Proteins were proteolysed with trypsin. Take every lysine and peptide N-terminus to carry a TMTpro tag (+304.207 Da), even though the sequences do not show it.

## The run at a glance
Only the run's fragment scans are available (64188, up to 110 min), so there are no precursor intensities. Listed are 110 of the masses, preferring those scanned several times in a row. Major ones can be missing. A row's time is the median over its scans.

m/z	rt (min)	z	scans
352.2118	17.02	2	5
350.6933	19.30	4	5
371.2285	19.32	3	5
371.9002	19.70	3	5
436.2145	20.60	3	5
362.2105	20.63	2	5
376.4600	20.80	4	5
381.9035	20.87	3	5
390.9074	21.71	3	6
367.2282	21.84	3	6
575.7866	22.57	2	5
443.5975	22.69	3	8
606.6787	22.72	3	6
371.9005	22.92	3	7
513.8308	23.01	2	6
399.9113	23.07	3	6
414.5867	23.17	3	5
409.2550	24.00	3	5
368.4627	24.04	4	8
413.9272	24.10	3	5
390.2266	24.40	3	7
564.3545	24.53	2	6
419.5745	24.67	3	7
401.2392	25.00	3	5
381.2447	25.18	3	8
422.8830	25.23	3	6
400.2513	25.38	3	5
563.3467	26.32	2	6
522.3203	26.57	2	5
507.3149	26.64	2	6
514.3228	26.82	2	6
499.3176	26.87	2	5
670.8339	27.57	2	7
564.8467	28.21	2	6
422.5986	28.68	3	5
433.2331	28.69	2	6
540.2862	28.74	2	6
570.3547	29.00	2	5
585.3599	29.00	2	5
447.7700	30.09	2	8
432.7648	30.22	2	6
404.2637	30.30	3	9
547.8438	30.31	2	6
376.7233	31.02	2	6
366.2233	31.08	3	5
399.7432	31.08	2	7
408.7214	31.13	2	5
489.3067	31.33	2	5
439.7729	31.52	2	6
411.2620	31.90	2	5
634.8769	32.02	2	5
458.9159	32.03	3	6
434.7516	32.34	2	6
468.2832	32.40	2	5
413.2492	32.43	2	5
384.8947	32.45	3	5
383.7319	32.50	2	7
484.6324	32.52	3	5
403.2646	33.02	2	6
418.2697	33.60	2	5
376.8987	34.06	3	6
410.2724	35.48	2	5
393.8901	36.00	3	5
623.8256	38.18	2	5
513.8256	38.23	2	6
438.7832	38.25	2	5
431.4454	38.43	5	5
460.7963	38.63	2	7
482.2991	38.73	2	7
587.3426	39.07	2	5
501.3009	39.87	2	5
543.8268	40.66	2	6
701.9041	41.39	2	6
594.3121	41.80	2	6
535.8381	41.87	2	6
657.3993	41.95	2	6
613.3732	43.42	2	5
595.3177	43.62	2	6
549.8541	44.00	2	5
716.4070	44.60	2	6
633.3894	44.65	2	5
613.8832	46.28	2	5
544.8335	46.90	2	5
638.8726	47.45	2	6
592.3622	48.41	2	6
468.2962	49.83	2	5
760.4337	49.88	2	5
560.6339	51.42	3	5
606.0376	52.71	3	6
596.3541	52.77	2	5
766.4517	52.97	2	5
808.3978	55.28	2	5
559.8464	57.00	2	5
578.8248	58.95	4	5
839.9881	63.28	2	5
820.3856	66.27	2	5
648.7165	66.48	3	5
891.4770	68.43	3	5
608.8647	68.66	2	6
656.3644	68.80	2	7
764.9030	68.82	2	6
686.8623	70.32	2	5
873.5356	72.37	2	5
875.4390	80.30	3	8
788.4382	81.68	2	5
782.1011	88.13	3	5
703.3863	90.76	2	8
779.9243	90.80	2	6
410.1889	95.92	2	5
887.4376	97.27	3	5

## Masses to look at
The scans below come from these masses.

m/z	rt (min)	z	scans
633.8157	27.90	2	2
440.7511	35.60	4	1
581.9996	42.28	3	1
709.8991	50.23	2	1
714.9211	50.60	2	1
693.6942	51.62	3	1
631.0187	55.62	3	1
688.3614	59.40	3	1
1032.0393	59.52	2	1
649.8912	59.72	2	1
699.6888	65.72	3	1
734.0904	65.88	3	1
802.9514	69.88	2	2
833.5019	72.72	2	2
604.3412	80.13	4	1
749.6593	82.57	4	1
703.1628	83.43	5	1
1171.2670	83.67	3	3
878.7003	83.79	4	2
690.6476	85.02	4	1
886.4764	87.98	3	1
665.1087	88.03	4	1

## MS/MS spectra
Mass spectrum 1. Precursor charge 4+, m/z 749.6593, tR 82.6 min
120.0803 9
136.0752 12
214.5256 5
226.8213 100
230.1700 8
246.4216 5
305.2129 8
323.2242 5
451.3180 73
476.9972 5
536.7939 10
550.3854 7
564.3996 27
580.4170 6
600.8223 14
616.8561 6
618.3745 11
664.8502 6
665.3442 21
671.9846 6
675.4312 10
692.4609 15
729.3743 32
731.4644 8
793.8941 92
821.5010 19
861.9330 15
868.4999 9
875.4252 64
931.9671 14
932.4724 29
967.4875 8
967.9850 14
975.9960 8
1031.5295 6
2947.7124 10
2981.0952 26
Peptide: QNFHLQQEQEYLAQLEQLK [secure, 99%]
Assignments: 120.08 (F immonium), 136.08 (Y immonium), 305.21 (intact tag), 451.32 (y1), 536.79 (b6 2+), 564.40 (y2), 600.82 (b7 2+), 665.34 (b8 2+), 675.43 (y3-NH3), 692.46 (y3), 729.37 (b9 2+), 793.89 (b10 2+), 821.50 (y4), 875.43 (b11 2+), 931.97 (b12 2+), 932.47 (b12 2+ isotope), 967.49 (b13 2+), 967.99 (b13 2+ isotope)

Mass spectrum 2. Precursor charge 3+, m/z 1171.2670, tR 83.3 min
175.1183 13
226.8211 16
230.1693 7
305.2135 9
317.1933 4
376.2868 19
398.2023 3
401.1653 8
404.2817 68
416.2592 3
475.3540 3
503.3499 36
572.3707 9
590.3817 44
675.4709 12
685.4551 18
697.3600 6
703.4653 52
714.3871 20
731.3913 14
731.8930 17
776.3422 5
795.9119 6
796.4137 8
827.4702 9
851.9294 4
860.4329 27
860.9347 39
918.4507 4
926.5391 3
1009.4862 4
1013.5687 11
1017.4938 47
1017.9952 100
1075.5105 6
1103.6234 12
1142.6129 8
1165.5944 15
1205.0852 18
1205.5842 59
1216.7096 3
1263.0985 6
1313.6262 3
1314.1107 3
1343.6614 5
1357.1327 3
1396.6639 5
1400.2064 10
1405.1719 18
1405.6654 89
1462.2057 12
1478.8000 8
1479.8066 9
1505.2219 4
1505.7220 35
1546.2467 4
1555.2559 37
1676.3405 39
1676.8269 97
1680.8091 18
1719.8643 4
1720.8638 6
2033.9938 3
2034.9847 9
Peptide: VVSLPSTDIFDAQDEEYRESVLPSNVAAR [secure, 99%]
Assignments: 175.12 (y1), 305.21 (intact tag), 317.19 (y3), 376.29 (a1), 398.20 (int. PSNV), 401.17 (int. PSTD), 404.28 (b1), 416.26 (y4), 475.35 (a2), 503.35 (b2), 572.37 (b3-H2O), 590.38 (b3), 675.47 (a4), 685.46 (b4-H2O), 697.36 (y7-NH3), 703.47 (b4), 714.39 (y7), 731.39 (y13 2+), 731.89 (y13 2+ isotope), 795.91 (y14 2+), 796.41 (y14 2+ isotope), 827.47 (y8), 860.43 (y15 2+), 860.93 (y15 2+ isotope), 926.54 (y9), 1013.57 (y10), 1017.49 (y18 2+), 1018.00 (y18 2+ isotope), 1103.62 (b8), 1142.61 (y11), 1165.59 (precursor-NH3 3+), 1205.09 (y21 2+), 1216.71 (b9), 1405.17 (y25 2+), 1478.80 (b11), 1479.81 (b11 isotope), 1505.22 (y27 2+), 1546.25 (y28-NH3 2+), 1719.86 (y15), 1720.86 (y15 isotope), 2033.99 (y18)

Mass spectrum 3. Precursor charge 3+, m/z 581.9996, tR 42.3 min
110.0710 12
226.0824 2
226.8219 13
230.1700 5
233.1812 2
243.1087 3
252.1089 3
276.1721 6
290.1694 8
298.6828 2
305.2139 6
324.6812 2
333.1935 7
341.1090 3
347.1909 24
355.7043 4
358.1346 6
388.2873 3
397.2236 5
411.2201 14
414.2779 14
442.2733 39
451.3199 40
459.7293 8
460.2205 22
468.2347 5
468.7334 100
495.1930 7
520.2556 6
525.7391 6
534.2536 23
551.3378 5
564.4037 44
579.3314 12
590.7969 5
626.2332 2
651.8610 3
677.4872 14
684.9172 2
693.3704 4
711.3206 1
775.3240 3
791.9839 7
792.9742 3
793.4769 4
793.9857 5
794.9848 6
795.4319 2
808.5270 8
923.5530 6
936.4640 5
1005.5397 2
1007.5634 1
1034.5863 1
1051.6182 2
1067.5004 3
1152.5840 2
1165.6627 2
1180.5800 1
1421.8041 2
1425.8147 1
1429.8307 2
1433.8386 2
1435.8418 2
Peptide: HHNQDMIIK [secure, 99%]
Assignments: 110.07 (H immonium), 243.11 (int. NQ), 252.11 (int. HN), 290.17 (b2 2+), 305.21 (intact tag), 347.19 (b3 2+), 358.13 (int. NQD), 411.22 (b4 2+), 414.28 (a1), 442.27 (b1), 451.32 (y1), 459.73 (b5-H2O 2+), 460.22 (b5-NH3 2+), 468.73 (b5 2+), 495.19 (int. HNQD), 525.74 (b6-NH3 2+), 534.25 (b6 2+), 551.34 (a2), 564.40 (y2), 579.33 (b2), 590.80 (b7 2+), 651.86 (y8 2+), 677.49 (y3), 693.37 (b3), 808.53 (y4), 923.55 (y5), 936.46 (b5), 1034.59 (y6-NH3), 1051.62 (y6), 1067.50 (b6), 1152.58 (a7), 1165.66 (y7), 1180.58 (b7)

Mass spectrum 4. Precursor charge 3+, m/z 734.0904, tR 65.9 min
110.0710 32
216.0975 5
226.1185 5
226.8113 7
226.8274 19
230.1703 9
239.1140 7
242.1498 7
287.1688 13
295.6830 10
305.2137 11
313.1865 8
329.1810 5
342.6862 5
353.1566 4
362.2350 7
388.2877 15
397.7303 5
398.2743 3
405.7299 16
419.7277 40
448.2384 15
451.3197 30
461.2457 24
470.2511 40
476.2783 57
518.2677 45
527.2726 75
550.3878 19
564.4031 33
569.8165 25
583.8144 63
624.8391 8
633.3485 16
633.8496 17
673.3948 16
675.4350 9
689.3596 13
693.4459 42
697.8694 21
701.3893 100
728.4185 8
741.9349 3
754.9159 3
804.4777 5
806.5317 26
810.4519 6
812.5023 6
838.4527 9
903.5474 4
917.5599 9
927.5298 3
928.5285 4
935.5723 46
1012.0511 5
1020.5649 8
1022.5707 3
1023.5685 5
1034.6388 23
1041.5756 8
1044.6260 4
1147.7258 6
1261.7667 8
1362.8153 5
Peptide: GNPQHTNLVEIEKI [secure, 99%]
Assignments: 110.07 (H immonium), 216.10 (int. TN), 226.12 (int. PQ), 239.11 (int. HT), 305.21 (intact tag), 329.18 (int. TNL), 353.16 (int. HTN), 362.24 (b1), 419.73 (b5 2+), 461.25 (b6-H2O 2+), 470.25 (b6 2+), 476.28 (b2), 518.27 (b7-H2O 2+), 527.27 (b7 2+), 564.40 (y2), 583.81 (b8 2+), 624.84 (b9-NH3 2+), 633.35 (b9 2+), 633.85 (b9 2+ isotope), 673.39 (y9-NH3 2+), 675.44 (y3-H2O), 689.36 (b10-NH3 2+), 693.45 (y3), 697.87 (b10 2+), 701.39 (b4), 728.42 (precursor-NH3 3+), 804.48 (int. EIEK), 806.53 (y4), 810.45 (a5), 838.45 (b5), 917.56 (y5-H2O), 935.57 (y5), 1034.64 (y6), 1147.73 (y7), 1261.77 (y8), 1362.82 (y9)

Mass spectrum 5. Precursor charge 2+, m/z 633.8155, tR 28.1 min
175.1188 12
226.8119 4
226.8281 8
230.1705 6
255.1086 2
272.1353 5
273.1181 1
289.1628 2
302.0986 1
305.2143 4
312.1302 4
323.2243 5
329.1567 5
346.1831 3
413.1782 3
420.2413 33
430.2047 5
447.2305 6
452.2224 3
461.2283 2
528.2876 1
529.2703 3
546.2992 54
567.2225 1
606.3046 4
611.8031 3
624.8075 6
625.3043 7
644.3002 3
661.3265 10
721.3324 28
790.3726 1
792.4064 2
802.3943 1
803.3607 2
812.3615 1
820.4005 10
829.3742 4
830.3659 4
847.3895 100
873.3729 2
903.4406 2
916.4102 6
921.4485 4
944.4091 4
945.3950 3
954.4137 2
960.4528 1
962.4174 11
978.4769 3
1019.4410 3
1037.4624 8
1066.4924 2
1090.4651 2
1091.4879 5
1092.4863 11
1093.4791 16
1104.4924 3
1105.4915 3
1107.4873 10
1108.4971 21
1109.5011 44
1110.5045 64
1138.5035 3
Peptide: N[+0.9840]GEDVTGNR [secure, 99%]
Assignments: 175.12 (y1), 255.11 (int. TGN-H2O), 272.14 (y2-NH3), 273.12 (int. TGN), 289.16 (y2), 302.10 (int. GED), 305.21 (intact tag), 329.16 (y3-NH3), 346.18 (y3), 420.24 (b1), 430.20 (y4-NH3), 447.23 (y4), 528.29 (y5-H2O), 529.27 (y5-NH3), 546.30 (y5), 606.30 (b3), 624.81 (precursor-H2O 2+), 625.30 (precursor-NH3 2+), 644.30 (y6-NH3), 661.33 (y6), 721.33 (b4), 790.37 (y7), 792.41 (a5), 802.39 (b5-H2O), 820.40 (b5), 829.37 (y8-H2O), 830.37 (y8-NH3), 847.39 (y8), 903.44 (b6-H2O), 921.45 (b6), 960.45 (b7-H2O), 978.48 (b7)

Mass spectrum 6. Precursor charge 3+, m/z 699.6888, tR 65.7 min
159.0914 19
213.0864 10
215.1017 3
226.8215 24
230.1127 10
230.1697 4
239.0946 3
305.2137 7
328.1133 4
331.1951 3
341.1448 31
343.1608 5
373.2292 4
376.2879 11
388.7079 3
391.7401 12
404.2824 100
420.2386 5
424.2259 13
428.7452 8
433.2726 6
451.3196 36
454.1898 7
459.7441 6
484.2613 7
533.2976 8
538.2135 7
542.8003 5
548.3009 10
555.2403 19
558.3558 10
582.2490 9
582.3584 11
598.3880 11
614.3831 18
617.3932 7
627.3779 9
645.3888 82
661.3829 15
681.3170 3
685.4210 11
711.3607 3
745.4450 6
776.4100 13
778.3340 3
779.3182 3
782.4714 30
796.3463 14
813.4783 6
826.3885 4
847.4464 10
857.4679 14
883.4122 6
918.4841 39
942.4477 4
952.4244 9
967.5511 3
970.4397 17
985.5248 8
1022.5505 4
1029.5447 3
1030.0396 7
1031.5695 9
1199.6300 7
Peptide: QYDDGSWQNTFK [probable, 90%]
Assignments: 159.09 (W immonium), 305.21 (intact tag), 433.27 (b1), 451.32 (y1), 598.39 (y2), 711.36 (b3), 813.48 (y4), 826.39 (b4), 883.41 (b5), 942.45 (a6), 952.42 (b6-H2O), 970.44 (b6)

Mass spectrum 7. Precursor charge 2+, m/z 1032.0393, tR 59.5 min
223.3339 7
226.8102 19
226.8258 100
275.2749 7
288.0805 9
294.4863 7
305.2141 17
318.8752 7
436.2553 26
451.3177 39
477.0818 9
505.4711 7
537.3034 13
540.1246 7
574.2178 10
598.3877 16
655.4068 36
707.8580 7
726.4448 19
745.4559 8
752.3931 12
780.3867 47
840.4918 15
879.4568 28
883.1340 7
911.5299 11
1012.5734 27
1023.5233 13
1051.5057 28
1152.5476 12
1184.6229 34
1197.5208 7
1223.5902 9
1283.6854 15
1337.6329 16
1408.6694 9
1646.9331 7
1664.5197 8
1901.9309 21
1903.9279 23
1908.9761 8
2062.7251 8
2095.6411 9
Peptide: MTNEVGDTANAGFK [secure, 99%]
Assignments: 305.21 (intact tag), 436.26 (b1), 451.32 (y1), 537.30 (b2), 598.39 (y2), 655.41 (y3), 726.44 (y4), 752.39 (a4), 780.39 (b4), 840.49 (y5), 879.46 (b5), 911.53 (y6), 1012.57 (y7), 1023.52 (precursor-NH3 2+), 1051.51 (b7), 1152.55 (b8), 1184.62 (y9), 1223.59 (b9), 1283.69 (y10), 1337.63 (b10), 1408.67 (b11)

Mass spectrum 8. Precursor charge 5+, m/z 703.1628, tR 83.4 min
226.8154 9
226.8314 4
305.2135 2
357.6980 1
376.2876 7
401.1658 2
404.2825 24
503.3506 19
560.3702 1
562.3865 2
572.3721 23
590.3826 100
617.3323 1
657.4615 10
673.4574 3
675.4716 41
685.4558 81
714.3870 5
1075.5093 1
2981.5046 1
Same neutral mass as scan 2, at another charge and at about the same time. Recurring here: scan 2's b1, b2, b3 and y7.
Peptide: VVSLPSTDIFDAQDEEYRESVLPSNVAAR [uncertain, 60%]
Assignments: 305.21 (intact tag), 357.70 (y7 2+), 376.29 (a1), 401.17 (int. PSTD), 404.28 (b1), 503.35 (b2), 562.39 (a3), 572.37 (b3-H2O), 590.38 (b3), 617.33 (y6), 685.46 (b4-H2O), 714.39 (y7)

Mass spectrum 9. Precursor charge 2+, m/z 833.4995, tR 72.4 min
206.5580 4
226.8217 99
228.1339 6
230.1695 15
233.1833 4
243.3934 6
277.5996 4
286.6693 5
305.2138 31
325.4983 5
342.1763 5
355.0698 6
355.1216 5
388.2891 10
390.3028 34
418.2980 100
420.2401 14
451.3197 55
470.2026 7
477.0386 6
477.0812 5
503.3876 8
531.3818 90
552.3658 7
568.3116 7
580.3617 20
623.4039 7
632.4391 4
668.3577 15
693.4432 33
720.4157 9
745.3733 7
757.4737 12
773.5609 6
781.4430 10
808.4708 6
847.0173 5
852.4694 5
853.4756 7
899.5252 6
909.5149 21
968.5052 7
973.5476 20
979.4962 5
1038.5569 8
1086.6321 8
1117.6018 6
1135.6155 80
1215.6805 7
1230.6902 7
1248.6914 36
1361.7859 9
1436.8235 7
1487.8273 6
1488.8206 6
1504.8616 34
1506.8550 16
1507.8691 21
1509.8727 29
Peptide: ILPETDLEK [secure, 99%]
Assignments: 305.21 (intact tag), 390.30 (a1), 418.30 (b1), 451.32 (y1), 503.39 (a2), 531.38 (b2), 568.31 (y7 2+), 580.36 (y2), 693.44 (y3), 757.47 (b4), 808.47 (y4), 909.51 (y5), 973.55 (b6), 1038.56 (y6), 1086.63 (b7), 1117.60 (y7-H2O), 1135.62 (y7), 1215.68 (b8), 1230.69 (y8-H2O), 1248.69 (y8)

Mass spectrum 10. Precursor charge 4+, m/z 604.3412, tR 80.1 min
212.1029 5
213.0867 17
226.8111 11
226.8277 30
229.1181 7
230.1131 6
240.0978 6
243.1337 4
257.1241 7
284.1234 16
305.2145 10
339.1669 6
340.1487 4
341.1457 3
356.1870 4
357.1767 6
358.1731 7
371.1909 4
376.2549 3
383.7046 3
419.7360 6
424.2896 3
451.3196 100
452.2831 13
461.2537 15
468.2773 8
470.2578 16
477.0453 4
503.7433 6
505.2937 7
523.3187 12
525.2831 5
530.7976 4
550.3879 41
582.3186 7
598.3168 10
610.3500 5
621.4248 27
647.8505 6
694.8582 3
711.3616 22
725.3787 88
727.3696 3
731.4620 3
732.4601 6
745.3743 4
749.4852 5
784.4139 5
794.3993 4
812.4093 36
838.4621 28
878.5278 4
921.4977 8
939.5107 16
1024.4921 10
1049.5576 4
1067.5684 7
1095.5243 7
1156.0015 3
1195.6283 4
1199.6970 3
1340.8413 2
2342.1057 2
Peptide: FASDITQQVELEQAVK [secure, 99%]
Assignments: 212.10 (int. TQ-H2O), 229.12 (int. DI), 230.11 (int. TQ), 243.13 (int. EL), 257.12 (int. QQ), 305.21 (intact tag), 339.17 (int. QVE-H2O), 357.18 (int. QVE), 358.17 (int. TQQ), 371.19 (int. LEQ), 424.29 (a1), 451.32 (y1), 452.28 (b1), 470.26 (int. QVEL), 523.32 (b2), 550.39 (y2), 610.35 (b3), 621.42 (y3), 725.38 (b4), 732.46 (y4-NH3), 749.49 (y4), 838.46 (b5), 878.53 (y5), 921.50 (b6-H2O), 939.51 (b6), 1049.56 (b7-H2O), 1067.57 (b7), 1195.63 (b8)

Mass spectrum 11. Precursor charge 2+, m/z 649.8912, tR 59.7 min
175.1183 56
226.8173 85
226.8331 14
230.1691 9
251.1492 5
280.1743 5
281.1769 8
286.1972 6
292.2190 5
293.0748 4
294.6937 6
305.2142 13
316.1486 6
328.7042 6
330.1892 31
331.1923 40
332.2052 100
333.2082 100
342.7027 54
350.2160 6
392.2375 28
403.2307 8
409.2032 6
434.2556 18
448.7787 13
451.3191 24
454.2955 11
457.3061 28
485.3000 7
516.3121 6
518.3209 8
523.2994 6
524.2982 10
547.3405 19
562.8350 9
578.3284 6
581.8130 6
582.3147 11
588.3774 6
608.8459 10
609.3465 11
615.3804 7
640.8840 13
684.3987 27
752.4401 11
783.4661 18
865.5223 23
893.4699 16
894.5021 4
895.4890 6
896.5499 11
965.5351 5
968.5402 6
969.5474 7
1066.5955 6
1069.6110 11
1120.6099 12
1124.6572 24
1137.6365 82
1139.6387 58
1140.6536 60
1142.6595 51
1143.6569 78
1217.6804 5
Peptide: EIHVLLDR [probable, 85%]; or EIHVILDR [outside chance, 10%]
Assignments, taking the likeliest candidate: 175.12 (y1), 305.21 (intact tag), 350.22 (int. IHV), 392.24 (b4 2+), 403.23 (y3), 434.26 (b1), 448.78 (b5 2+), 516.31 (y4), 547.34 (b2), 562.84 (b7 2+), 615.38 (y5), 640.88 (precursor-H2O 2+), 684.40 (b3), 752.44 (y6), 783.47 (b4), 865.52 (y7), 896.55 (b5), 1124.66 (b7)

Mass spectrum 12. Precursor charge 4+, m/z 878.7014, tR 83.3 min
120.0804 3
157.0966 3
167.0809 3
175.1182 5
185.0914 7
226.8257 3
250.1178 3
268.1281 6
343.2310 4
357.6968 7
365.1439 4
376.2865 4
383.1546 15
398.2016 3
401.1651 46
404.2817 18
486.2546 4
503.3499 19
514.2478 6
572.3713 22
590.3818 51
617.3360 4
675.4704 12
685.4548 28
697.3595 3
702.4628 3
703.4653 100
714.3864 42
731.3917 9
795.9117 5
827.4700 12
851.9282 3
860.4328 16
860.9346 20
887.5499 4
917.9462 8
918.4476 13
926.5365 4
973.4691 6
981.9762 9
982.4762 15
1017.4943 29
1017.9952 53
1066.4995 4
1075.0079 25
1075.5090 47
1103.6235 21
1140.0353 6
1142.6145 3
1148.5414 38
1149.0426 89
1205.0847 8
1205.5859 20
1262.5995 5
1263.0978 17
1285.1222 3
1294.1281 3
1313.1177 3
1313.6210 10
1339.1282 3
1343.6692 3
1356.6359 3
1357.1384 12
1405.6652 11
Same neutral mass as scan 2, at another charge and at about the same time. The peaks in common include scan 2's y8, y9, y11, y13 2+, y14 2+, y15 2+, y18 2+ and y21 2+.
Peptide: VVSLPSTDIFDAQDEEYRESVLPSNVAAR [secure, 99%]
Assignments: 120.08 (F immonium), 157.10 (int. PS-CO), 167.08 (int. PS-H2O), 175.12 (y1), 185.09 (int. PS), 357.70 (y7 2+), 376.29 (a1), 398.20 (int. PSNV), 401.17 (int. PSTD), 404.28 (b1), 503.35 (b2), 514.25 (int. PSTDI), 572.37 (b3-H2O), 590.38 (b3), 617.34 (y6), 675.47 (a4), 685.45 (b4-H2O), 697.36 (y7-NH3), 703.47 (b4), 714.39 (y7), 731.39 (y13 2+), 795.91 (y14 2+), 827.47 (y8), 851.93 (y15-NH3 2+), 860.43 (y15 2+), 860.93 (y15 2+ isotope), 887.55 (b6), 917.95 (y16 2+), 918.45 (y16 2+ isotope), 926.54 (y9), 973.47 (y17-NH3 2+), 981.98 (y17 2+), 982.48 (y17 2+ isotope), 1017.49 (y18 2+), 1018.00 (y18 2+ isotope), 1066.50 (y19-NH3 2+), 1075.01 (y19 2+), 1075.51 (y19 2+ isotope), 1103.62 (b8), 1140.04 (y20-NH3 2+), 1142.61 (y11), 1148.54 (y20 2+), 1149.04 (y20 2+ isotope), 1205.08 (y21 2+), 1205.59 (y21 2+ isotope), 1262.60 (y22 2+), 1285.12 (b20-NH3 2+), 1313.12 (y23 2+), 1356.64 (y24 2+)

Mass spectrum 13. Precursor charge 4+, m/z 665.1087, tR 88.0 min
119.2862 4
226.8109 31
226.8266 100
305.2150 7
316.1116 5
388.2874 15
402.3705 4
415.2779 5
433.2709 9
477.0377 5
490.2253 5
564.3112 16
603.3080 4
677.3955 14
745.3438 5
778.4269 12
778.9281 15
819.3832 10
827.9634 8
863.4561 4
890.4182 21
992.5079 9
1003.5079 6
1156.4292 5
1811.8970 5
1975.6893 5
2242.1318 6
Peptide: QMLGEEMKVIASELGEER [secure, 99%]
Assignments: 305.22 (intact tag), 316.11 (int. GEE), 433.27 (b1), 490.23 (y4), 564.31 (b2), 603.31 (y5), 677.40 (b3), 778.43 (b8 2+), 778.93 (b8 2+ isotope), 819.38 (y7), 827.96 (b9 2+), 863.46 (b5), 890.42 (y8), 992.51 (b6), 1003.51 (y9)

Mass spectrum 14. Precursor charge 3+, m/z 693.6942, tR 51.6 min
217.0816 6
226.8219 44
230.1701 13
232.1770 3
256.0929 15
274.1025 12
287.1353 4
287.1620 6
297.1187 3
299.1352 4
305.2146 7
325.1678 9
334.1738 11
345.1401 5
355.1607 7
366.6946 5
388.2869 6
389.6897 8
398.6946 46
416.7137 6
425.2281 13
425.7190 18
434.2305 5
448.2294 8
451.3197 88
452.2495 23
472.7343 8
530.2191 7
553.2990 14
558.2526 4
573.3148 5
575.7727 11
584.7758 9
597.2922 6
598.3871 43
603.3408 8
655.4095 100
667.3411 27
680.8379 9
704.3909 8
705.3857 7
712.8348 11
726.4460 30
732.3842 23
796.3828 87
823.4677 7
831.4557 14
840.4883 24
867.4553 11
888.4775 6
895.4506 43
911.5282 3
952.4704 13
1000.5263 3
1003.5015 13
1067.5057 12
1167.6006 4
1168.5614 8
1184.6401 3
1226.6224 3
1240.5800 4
Relative to scan 7, this peptide measures about 16.00 Da heavier. Recurring here: scan 7's y1, y2, y3, y4, y5 and y6. Moved by the same mass: scan 7's b1 to 452.25, b2 to 553.30, b4 to 796.38, b5 to 895.45, b7 to 1067.51.
Peptide: M[+15.9949]TNEVGDTANAGFK [secure, 99%]
Assignments: 217.08 (int. DT), 256.09 (int. GDT-H2O), 274.10 (int. GDT), 287.14 (int. TAN), 305.21 (intact tag), 345.14 (int. TNE), 451.32 (y1), 452.25 (b1), 553.30 (b2), 598.39 (y2), 603.34 (b3-CH4SO), 655.41 (y3), 667.34 (b3), 726.45 (y4), 732.38 (b4-CH4SO), 796.38 (b4), 823.47 (y5-NH3), 831.46 (b5-CH4SO), 840.49 (y5), 867.46 (a5), 888.48 (b6-CH4SO), 895.45 (b5), 911.53 (y6), 952.47 (b6), 1003.50 (b7-CH4SO), 1067.51 (b7), 1167.60 (y9-NH3)

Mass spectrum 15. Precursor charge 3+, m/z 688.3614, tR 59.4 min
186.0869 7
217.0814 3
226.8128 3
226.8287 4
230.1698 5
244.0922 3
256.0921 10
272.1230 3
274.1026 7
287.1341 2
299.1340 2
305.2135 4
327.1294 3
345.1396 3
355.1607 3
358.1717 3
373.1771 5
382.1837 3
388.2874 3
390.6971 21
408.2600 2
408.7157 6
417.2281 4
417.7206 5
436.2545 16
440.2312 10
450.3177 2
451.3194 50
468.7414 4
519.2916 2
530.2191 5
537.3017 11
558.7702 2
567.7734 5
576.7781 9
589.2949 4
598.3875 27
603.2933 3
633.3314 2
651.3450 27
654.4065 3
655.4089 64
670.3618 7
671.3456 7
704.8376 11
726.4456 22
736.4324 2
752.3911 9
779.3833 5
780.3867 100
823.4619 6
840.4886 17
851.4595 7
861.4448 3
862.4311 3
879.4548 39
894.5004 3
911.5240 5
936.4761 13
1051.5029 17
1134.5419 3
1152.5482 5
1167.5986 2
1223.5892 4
The same neutral mass as scan 7, at another charge and at about the same time. Recurring here: that scan's b8, b9, y1, y2, y3, y4, y5 and y6.
Peptide: MTNEVGDTANAGFK [secure, 99%]
Assignments: 186.09 (int. AN), 217.08 (int. DT), 244.09 (int. NE), 256.09 (int. GDT-H2O), 272.12 (int. VGD), 274.10 (int. GDT), 287.13 (int. TAN), 305.21 (intact tag), 327.13 (int. TNE-H2O), 345.14 (int. TNE), 358.17 (int. TANA), 408.26 (a1), 436.25 (b1), 451.32 (y1), 519.29 (b2-H2O), 537.30 (b2), 598.39 (y2), 633.33 (b3-H2O), 651.35 (b3), 655.41 (y3), 726.45 (y4), 752.39 (a4), 780.39 (b4), 823.46 (y5-NH3), 840.49 (y5), 851.46 (a5), 861.44 (b5-H2O), 862.43 (b5-NH3), 879.45 (b5), 894.50 (y6-NH3), 911.52 (y6), 936.48 (b6), 1051.50 (b7), 1134.54 (b8-H2O), 1152.55 (b8), 1167.60 (y9-NH3), 1223.59 (b9)

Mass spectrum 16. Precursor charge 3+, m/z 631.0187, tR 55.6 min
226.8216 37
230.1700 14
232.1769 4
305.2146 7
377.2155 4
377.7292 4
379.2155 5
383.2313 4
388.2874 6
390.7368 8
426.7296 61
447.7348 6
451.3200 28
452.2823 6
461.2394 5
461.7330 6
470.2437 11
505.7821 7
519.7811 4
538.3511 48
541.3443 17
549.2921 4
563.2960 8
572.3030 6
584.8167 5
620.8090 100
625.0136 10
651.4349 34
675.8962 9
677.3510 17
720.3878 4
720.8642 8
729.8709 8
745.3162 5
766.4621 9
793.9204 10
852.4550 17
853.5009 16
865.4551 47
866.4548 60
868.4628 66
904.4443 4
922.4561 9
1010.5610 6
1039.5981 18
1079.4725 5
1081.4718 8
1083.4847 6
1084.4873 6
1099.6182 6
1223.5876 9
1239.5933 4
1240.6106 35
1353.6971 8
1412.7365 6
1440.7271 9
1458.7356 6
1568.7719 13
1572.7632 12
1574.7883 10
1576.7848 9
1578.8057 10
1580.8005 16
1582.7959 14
Peptide: FREDSVSDLSK [secure, 99%]
Assignments: 305.21 (intact tag), 426.73 (b4 2+), 451.32 (y1), 452.28 (b1), 461.24 (b5-H2O 2+), 461.73 (b5-NH3 2+), 470.24 (b5 2+), 519.78 (b6 2+), 538.35 (y2), 563.30 (b7 2+), 620.81 (b8 2+), 625.01 (precursor-H2O 3+), 651.43 (y3), 677.35 (b9 2+), 720.39 (y10 2+), 720.86 (b10 2+), 766.46 (y4), 852.46 (b4), 853.50 (y5), 922.46 (b5-NH3), 1039.60 (y7), 1223.59 (b8-NH3), 1240.61 (b8), 1353.70 (b9), 1412.74 (a10), 1440.73 (b10)

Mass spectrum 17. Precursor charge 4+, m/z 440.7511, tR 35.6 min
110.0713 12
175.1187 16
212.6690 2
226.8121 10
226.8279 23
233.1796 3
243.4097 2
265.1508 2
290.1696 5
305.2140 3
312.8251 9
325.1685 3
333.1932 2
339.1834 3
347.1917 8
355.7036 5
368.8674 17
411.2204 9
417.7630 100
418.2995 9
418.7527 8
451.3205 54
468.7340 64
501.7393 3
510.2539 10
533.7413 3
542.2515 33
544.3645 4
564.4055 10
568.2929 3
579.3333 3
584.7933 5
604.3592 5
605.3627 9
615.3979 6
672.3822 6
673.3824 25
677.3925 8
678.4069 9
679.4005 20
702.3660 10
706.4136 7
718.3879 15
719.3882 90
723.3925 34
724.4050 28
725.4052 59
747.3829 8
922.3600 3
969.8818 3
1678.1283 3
Against scan 3, this peptide measures about 16.00 Da heavier. The peaks in common include that scan's b2, b2 2+, b3 2+, b4 2+, b5 2+, y1 and y2. Moved by the same mass, divided by the ion's charge: scan 3's b6 2+ to 542.25.
Peptide: HHNQDM[+15.9949]IIK [secure, 99%]
Assignments: 110.07 (H immonium), 290.17 (b2 2+), 305.21 (intact tag), 312.83 (b5 3+), 347.19 (b3 2+), 411.22 (b4 2+), 451.32 (y1), 468.73 (b5 2+), 533.74 (b6-NH3 2+), 542.25 (b6 2+), 564.41 (y2), 579.33 (b2)

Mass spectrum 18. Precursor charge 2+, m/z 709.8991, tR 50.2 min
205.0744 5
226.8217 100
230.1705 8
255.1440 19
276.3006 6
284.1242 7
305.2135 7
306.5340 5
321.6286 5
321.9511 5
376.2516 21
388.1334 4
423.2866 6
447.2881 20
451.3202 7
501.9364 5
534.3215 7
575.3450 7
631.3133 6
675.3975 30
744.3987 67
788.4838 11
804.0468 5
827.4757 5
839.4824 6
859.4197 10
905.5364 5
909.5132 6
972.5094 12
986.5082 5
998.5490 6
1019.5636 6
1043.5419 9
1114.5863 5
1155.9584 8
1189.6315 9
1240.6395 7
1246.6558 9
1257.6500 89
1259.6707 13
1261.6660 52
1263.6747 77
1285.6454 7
Peptide: AAIDLSSGQPR [secure, 99%]
Assignments: 255.14 (y2-NH3), 305.21 (intact tag), 376.25 (b1), 447.29 (b2), 631.31 (y6), 675.40 (b4), 744.40 (y7), 788.48 (b5), 859.42 (y8), 972.51 (y9), 1019.56 (b8), 1043.54 (y10)

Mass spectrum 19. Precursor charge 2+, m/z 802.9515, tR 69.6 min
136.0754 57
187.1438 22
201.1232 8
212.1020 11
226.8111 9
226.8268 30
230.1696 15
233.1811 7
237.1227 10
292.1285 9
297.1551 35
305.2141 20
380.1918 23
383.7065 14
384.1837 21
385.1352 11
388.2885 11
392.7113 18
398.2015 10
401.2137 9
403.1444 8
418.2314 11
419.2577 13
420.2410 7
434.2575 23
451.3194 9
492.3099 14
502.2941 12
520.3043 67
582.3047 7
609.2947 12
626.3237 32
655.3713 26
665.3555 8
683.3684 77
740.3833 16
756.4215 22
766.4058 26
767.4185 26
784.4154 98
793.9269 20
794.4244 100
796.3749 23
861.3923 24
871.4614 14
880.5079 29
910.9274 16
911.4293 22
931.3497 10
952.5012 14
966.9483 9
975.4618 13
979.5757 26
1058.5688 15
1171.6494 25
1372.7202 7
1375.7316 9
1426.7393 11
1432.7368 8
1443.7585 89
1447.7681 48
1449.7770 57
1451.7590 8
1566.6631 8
Peptide: ELGYLVPQPER [secure, 99%]
Assignments: 136.08 (Y immonium), 305.21 (intact tag), 384.18 (y3-NH3), 401.21 (y3), 434.26 (b1), 609.29 (y5-NH3), 626.32 (y5), 767.42 (b4), 880.51 (b5), 979.58 (b6), 1058.57 (y9), 1171.65 (y10)

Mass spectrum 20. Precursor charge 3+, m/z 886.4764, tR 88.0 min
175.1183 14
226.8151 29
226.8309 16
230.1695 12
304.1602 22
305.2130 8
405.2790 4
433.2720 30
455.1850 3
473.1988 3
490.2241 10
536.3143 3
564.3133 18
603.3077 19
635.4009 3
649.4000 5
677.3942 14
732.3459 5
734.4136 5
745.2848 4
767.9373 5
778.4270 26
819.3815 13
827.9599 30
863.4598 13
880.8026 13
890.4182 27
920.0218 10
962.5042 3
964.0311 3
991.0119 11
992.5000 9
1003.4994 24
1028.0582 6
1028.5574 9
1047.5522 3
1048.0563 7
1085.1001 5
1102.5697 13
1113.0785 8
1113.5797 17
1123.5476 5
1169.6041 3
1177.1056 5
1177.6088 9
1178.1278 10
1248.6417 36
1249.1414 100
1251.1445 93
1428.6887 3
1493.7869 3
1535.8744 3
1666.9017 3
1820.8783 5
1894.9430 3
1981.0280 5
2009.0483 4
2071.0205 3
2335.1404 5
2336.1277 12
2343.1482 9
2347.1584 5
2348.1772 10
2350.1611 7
Same neutral mass as scan 13, at another charge and at about the same time. The peaks in common include scan 13's b6, b8 2+, b9 2+, y4, y5, y7, y8 and y9.
Peptide: QMLGEEMKVIASELGEER [secure, 99%]
Assignments: 175.12 (y1), 304.16 (y2), 305.21 (intact tag), 405.28 (a1), 433.27 (b1), 473.20 (y4-NH3), 490.22 (y4), 536.31 (a2), 564.31 (b2), 603.31 (y5), 649.40 (a3), 677.39 (b3), 732.35 (y6), 734.41 (b4), 767.94 (y11 2+), 778.43 (b8 2+), 819.38 (y7), 827.96 (b9 2+), 863.46 (b5), 880.80 (precursor-NH3 3+), 890.42 (y8), 920.02 (b11 2+), 962.50 (y14 2+), 991.01 (y15 2+), 992.50 (b6), 1003.50 (y9), 1028.06 (b13 2+), 1028.56 (b13 2+ isotope), 1047.55 (y16 2+), 1048.06 (y16 2+ isotope), 1102.57 (y10), 1113.08 (y17 2+), 1113.58 (y17 2+ isotope), 1123.55 (b7), 1981.03 (y15)

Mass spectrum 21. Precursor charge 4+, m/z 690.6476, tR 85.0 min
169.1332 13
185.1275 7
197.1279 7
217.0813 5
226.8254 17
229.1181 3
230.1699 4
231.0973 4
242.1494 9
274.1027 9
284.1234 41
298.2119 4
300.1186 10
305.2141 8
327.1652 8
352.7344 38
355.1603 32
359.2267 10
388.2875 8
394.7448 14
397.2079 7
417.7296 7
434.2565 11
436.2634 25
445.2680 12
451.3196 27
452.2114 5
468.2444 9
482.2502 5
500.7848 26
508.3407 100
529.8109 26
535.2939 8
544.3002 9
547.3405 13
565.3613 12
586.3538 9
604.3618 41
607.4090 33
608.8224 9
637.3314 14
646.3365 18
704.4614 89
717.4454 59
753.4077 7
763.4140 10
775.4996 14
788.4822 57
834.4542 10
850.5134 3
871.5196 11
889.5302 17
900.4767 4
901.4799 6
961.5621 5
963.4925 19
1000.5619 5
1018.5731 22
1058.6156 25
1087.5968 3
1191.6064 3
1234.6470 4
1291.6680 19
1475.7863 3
Peptide: ELGLATESEGIAILPADAPVGK [secure, 99%]
Assignments: 169.13 (int. PV-CO), 185.13 (int. LA), 197.13 (int. PV), 217.08 (int. ES), 231.10 (int. TE), 242.15 (int. GLA), 274.10 (int. SEG), 284.12 (int. PAD), 298.21 (int. IAI), 305.21 (intact tag), 352.73 (y4 2+), 355.16 (int. PADA), 397.21 (int. LPAD), 434.26 (b1), 451.32 (y1), 452.21 (int. PADAP), 508.34 (y2), 529.81 (y8 2+), 547.34 (b2), 586.35 (y9 2+), 604.36 (b3), 607.41 (y3), 704.46 (y4), 717.45 (b4), 775.50 (y5), 788.48 (b5), 889.53 (b6), 961.56 (y7), 1000.56 (b7-H2O), 1018.57 (b7), 1058.62 (y8), 1087.60 (b8-H2O), 1234.65 (b9), 1291.67 (b10), 1475.79 (b12)

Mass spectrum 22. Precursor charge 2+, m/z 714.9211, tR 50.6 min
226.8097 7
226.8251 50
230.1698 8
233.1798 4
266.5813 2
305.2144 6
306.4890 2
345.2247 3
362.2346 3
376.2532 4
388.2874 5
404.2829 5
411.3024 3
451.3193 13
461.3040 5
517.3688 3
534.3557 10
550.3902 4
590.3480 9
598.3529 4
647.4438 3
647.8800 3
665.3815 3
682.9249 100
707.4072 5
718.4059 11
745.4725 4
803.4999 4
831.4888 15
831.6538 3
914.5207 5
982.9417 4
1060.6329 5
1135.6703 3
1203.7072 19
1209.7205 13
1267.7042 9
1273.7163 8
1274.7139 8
Peptide: GVEQLM[+15.9949]K [secure, 99%]
Assignments: 305.21 (intact tag), 362.23 (b1), 451.32 (y1), 461.30 (b2), 534.36 (y2-CH4SO), 590.35 (b3), 598.35 (y2), 647.44 (y3-CH4SO), 682.92 (precursor-CH4SO 2+), 718.41 (b4), 831.49 (b5), 914.52 (b6-CH4SO)

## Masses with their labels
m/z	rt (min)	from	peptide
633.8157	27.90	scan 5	N[+0.9840]GEDVTGNR
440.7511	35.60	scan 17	HHNQDM[+15.9949]IIK
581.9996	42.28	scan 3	HHNQDMIIK
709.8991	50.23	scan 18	AAIDLSSGQPR
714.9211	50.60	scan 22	GVEQLM[+15.9949]K
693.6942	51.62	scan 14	M[+15.9949]TNEVGDTANAGFK
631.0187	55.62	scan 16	FREDSVSDLSK
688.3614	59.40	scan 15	MTNEVGDTANAGFK
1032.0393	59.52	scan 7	MTNEVGDTANAGFK
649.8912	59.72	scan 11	EIHVLLDR
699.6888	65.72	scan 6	QYDDGSWQNTFK
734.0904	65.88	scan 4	GNPQHTNLVEIEKI
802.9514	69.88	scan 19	ELGYLVPQPER
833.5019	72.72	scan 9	ILPETDLEK
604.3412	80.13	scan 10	FASDITQQVELEQAVK
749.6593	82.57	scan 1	QNFHLQQEQEYLAQLEQLK
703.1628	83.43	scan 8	VVSLPSTDIFDAQDEEYRESVLPSNVAAR (uncertain)
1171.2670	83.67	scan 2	VVSLPSTDIFDAQDEEYRESVLPSNVAAR
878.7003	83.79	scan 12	VVSLPSTDIFDAQDEEYRESVLPSNVAAR
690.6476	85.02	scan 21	ELGLATESEGIAILPADAPVGK
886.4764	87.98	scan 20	QMLGEEMKVIASELGEER
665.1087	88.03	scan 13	QMLGEEMKVIASELGEER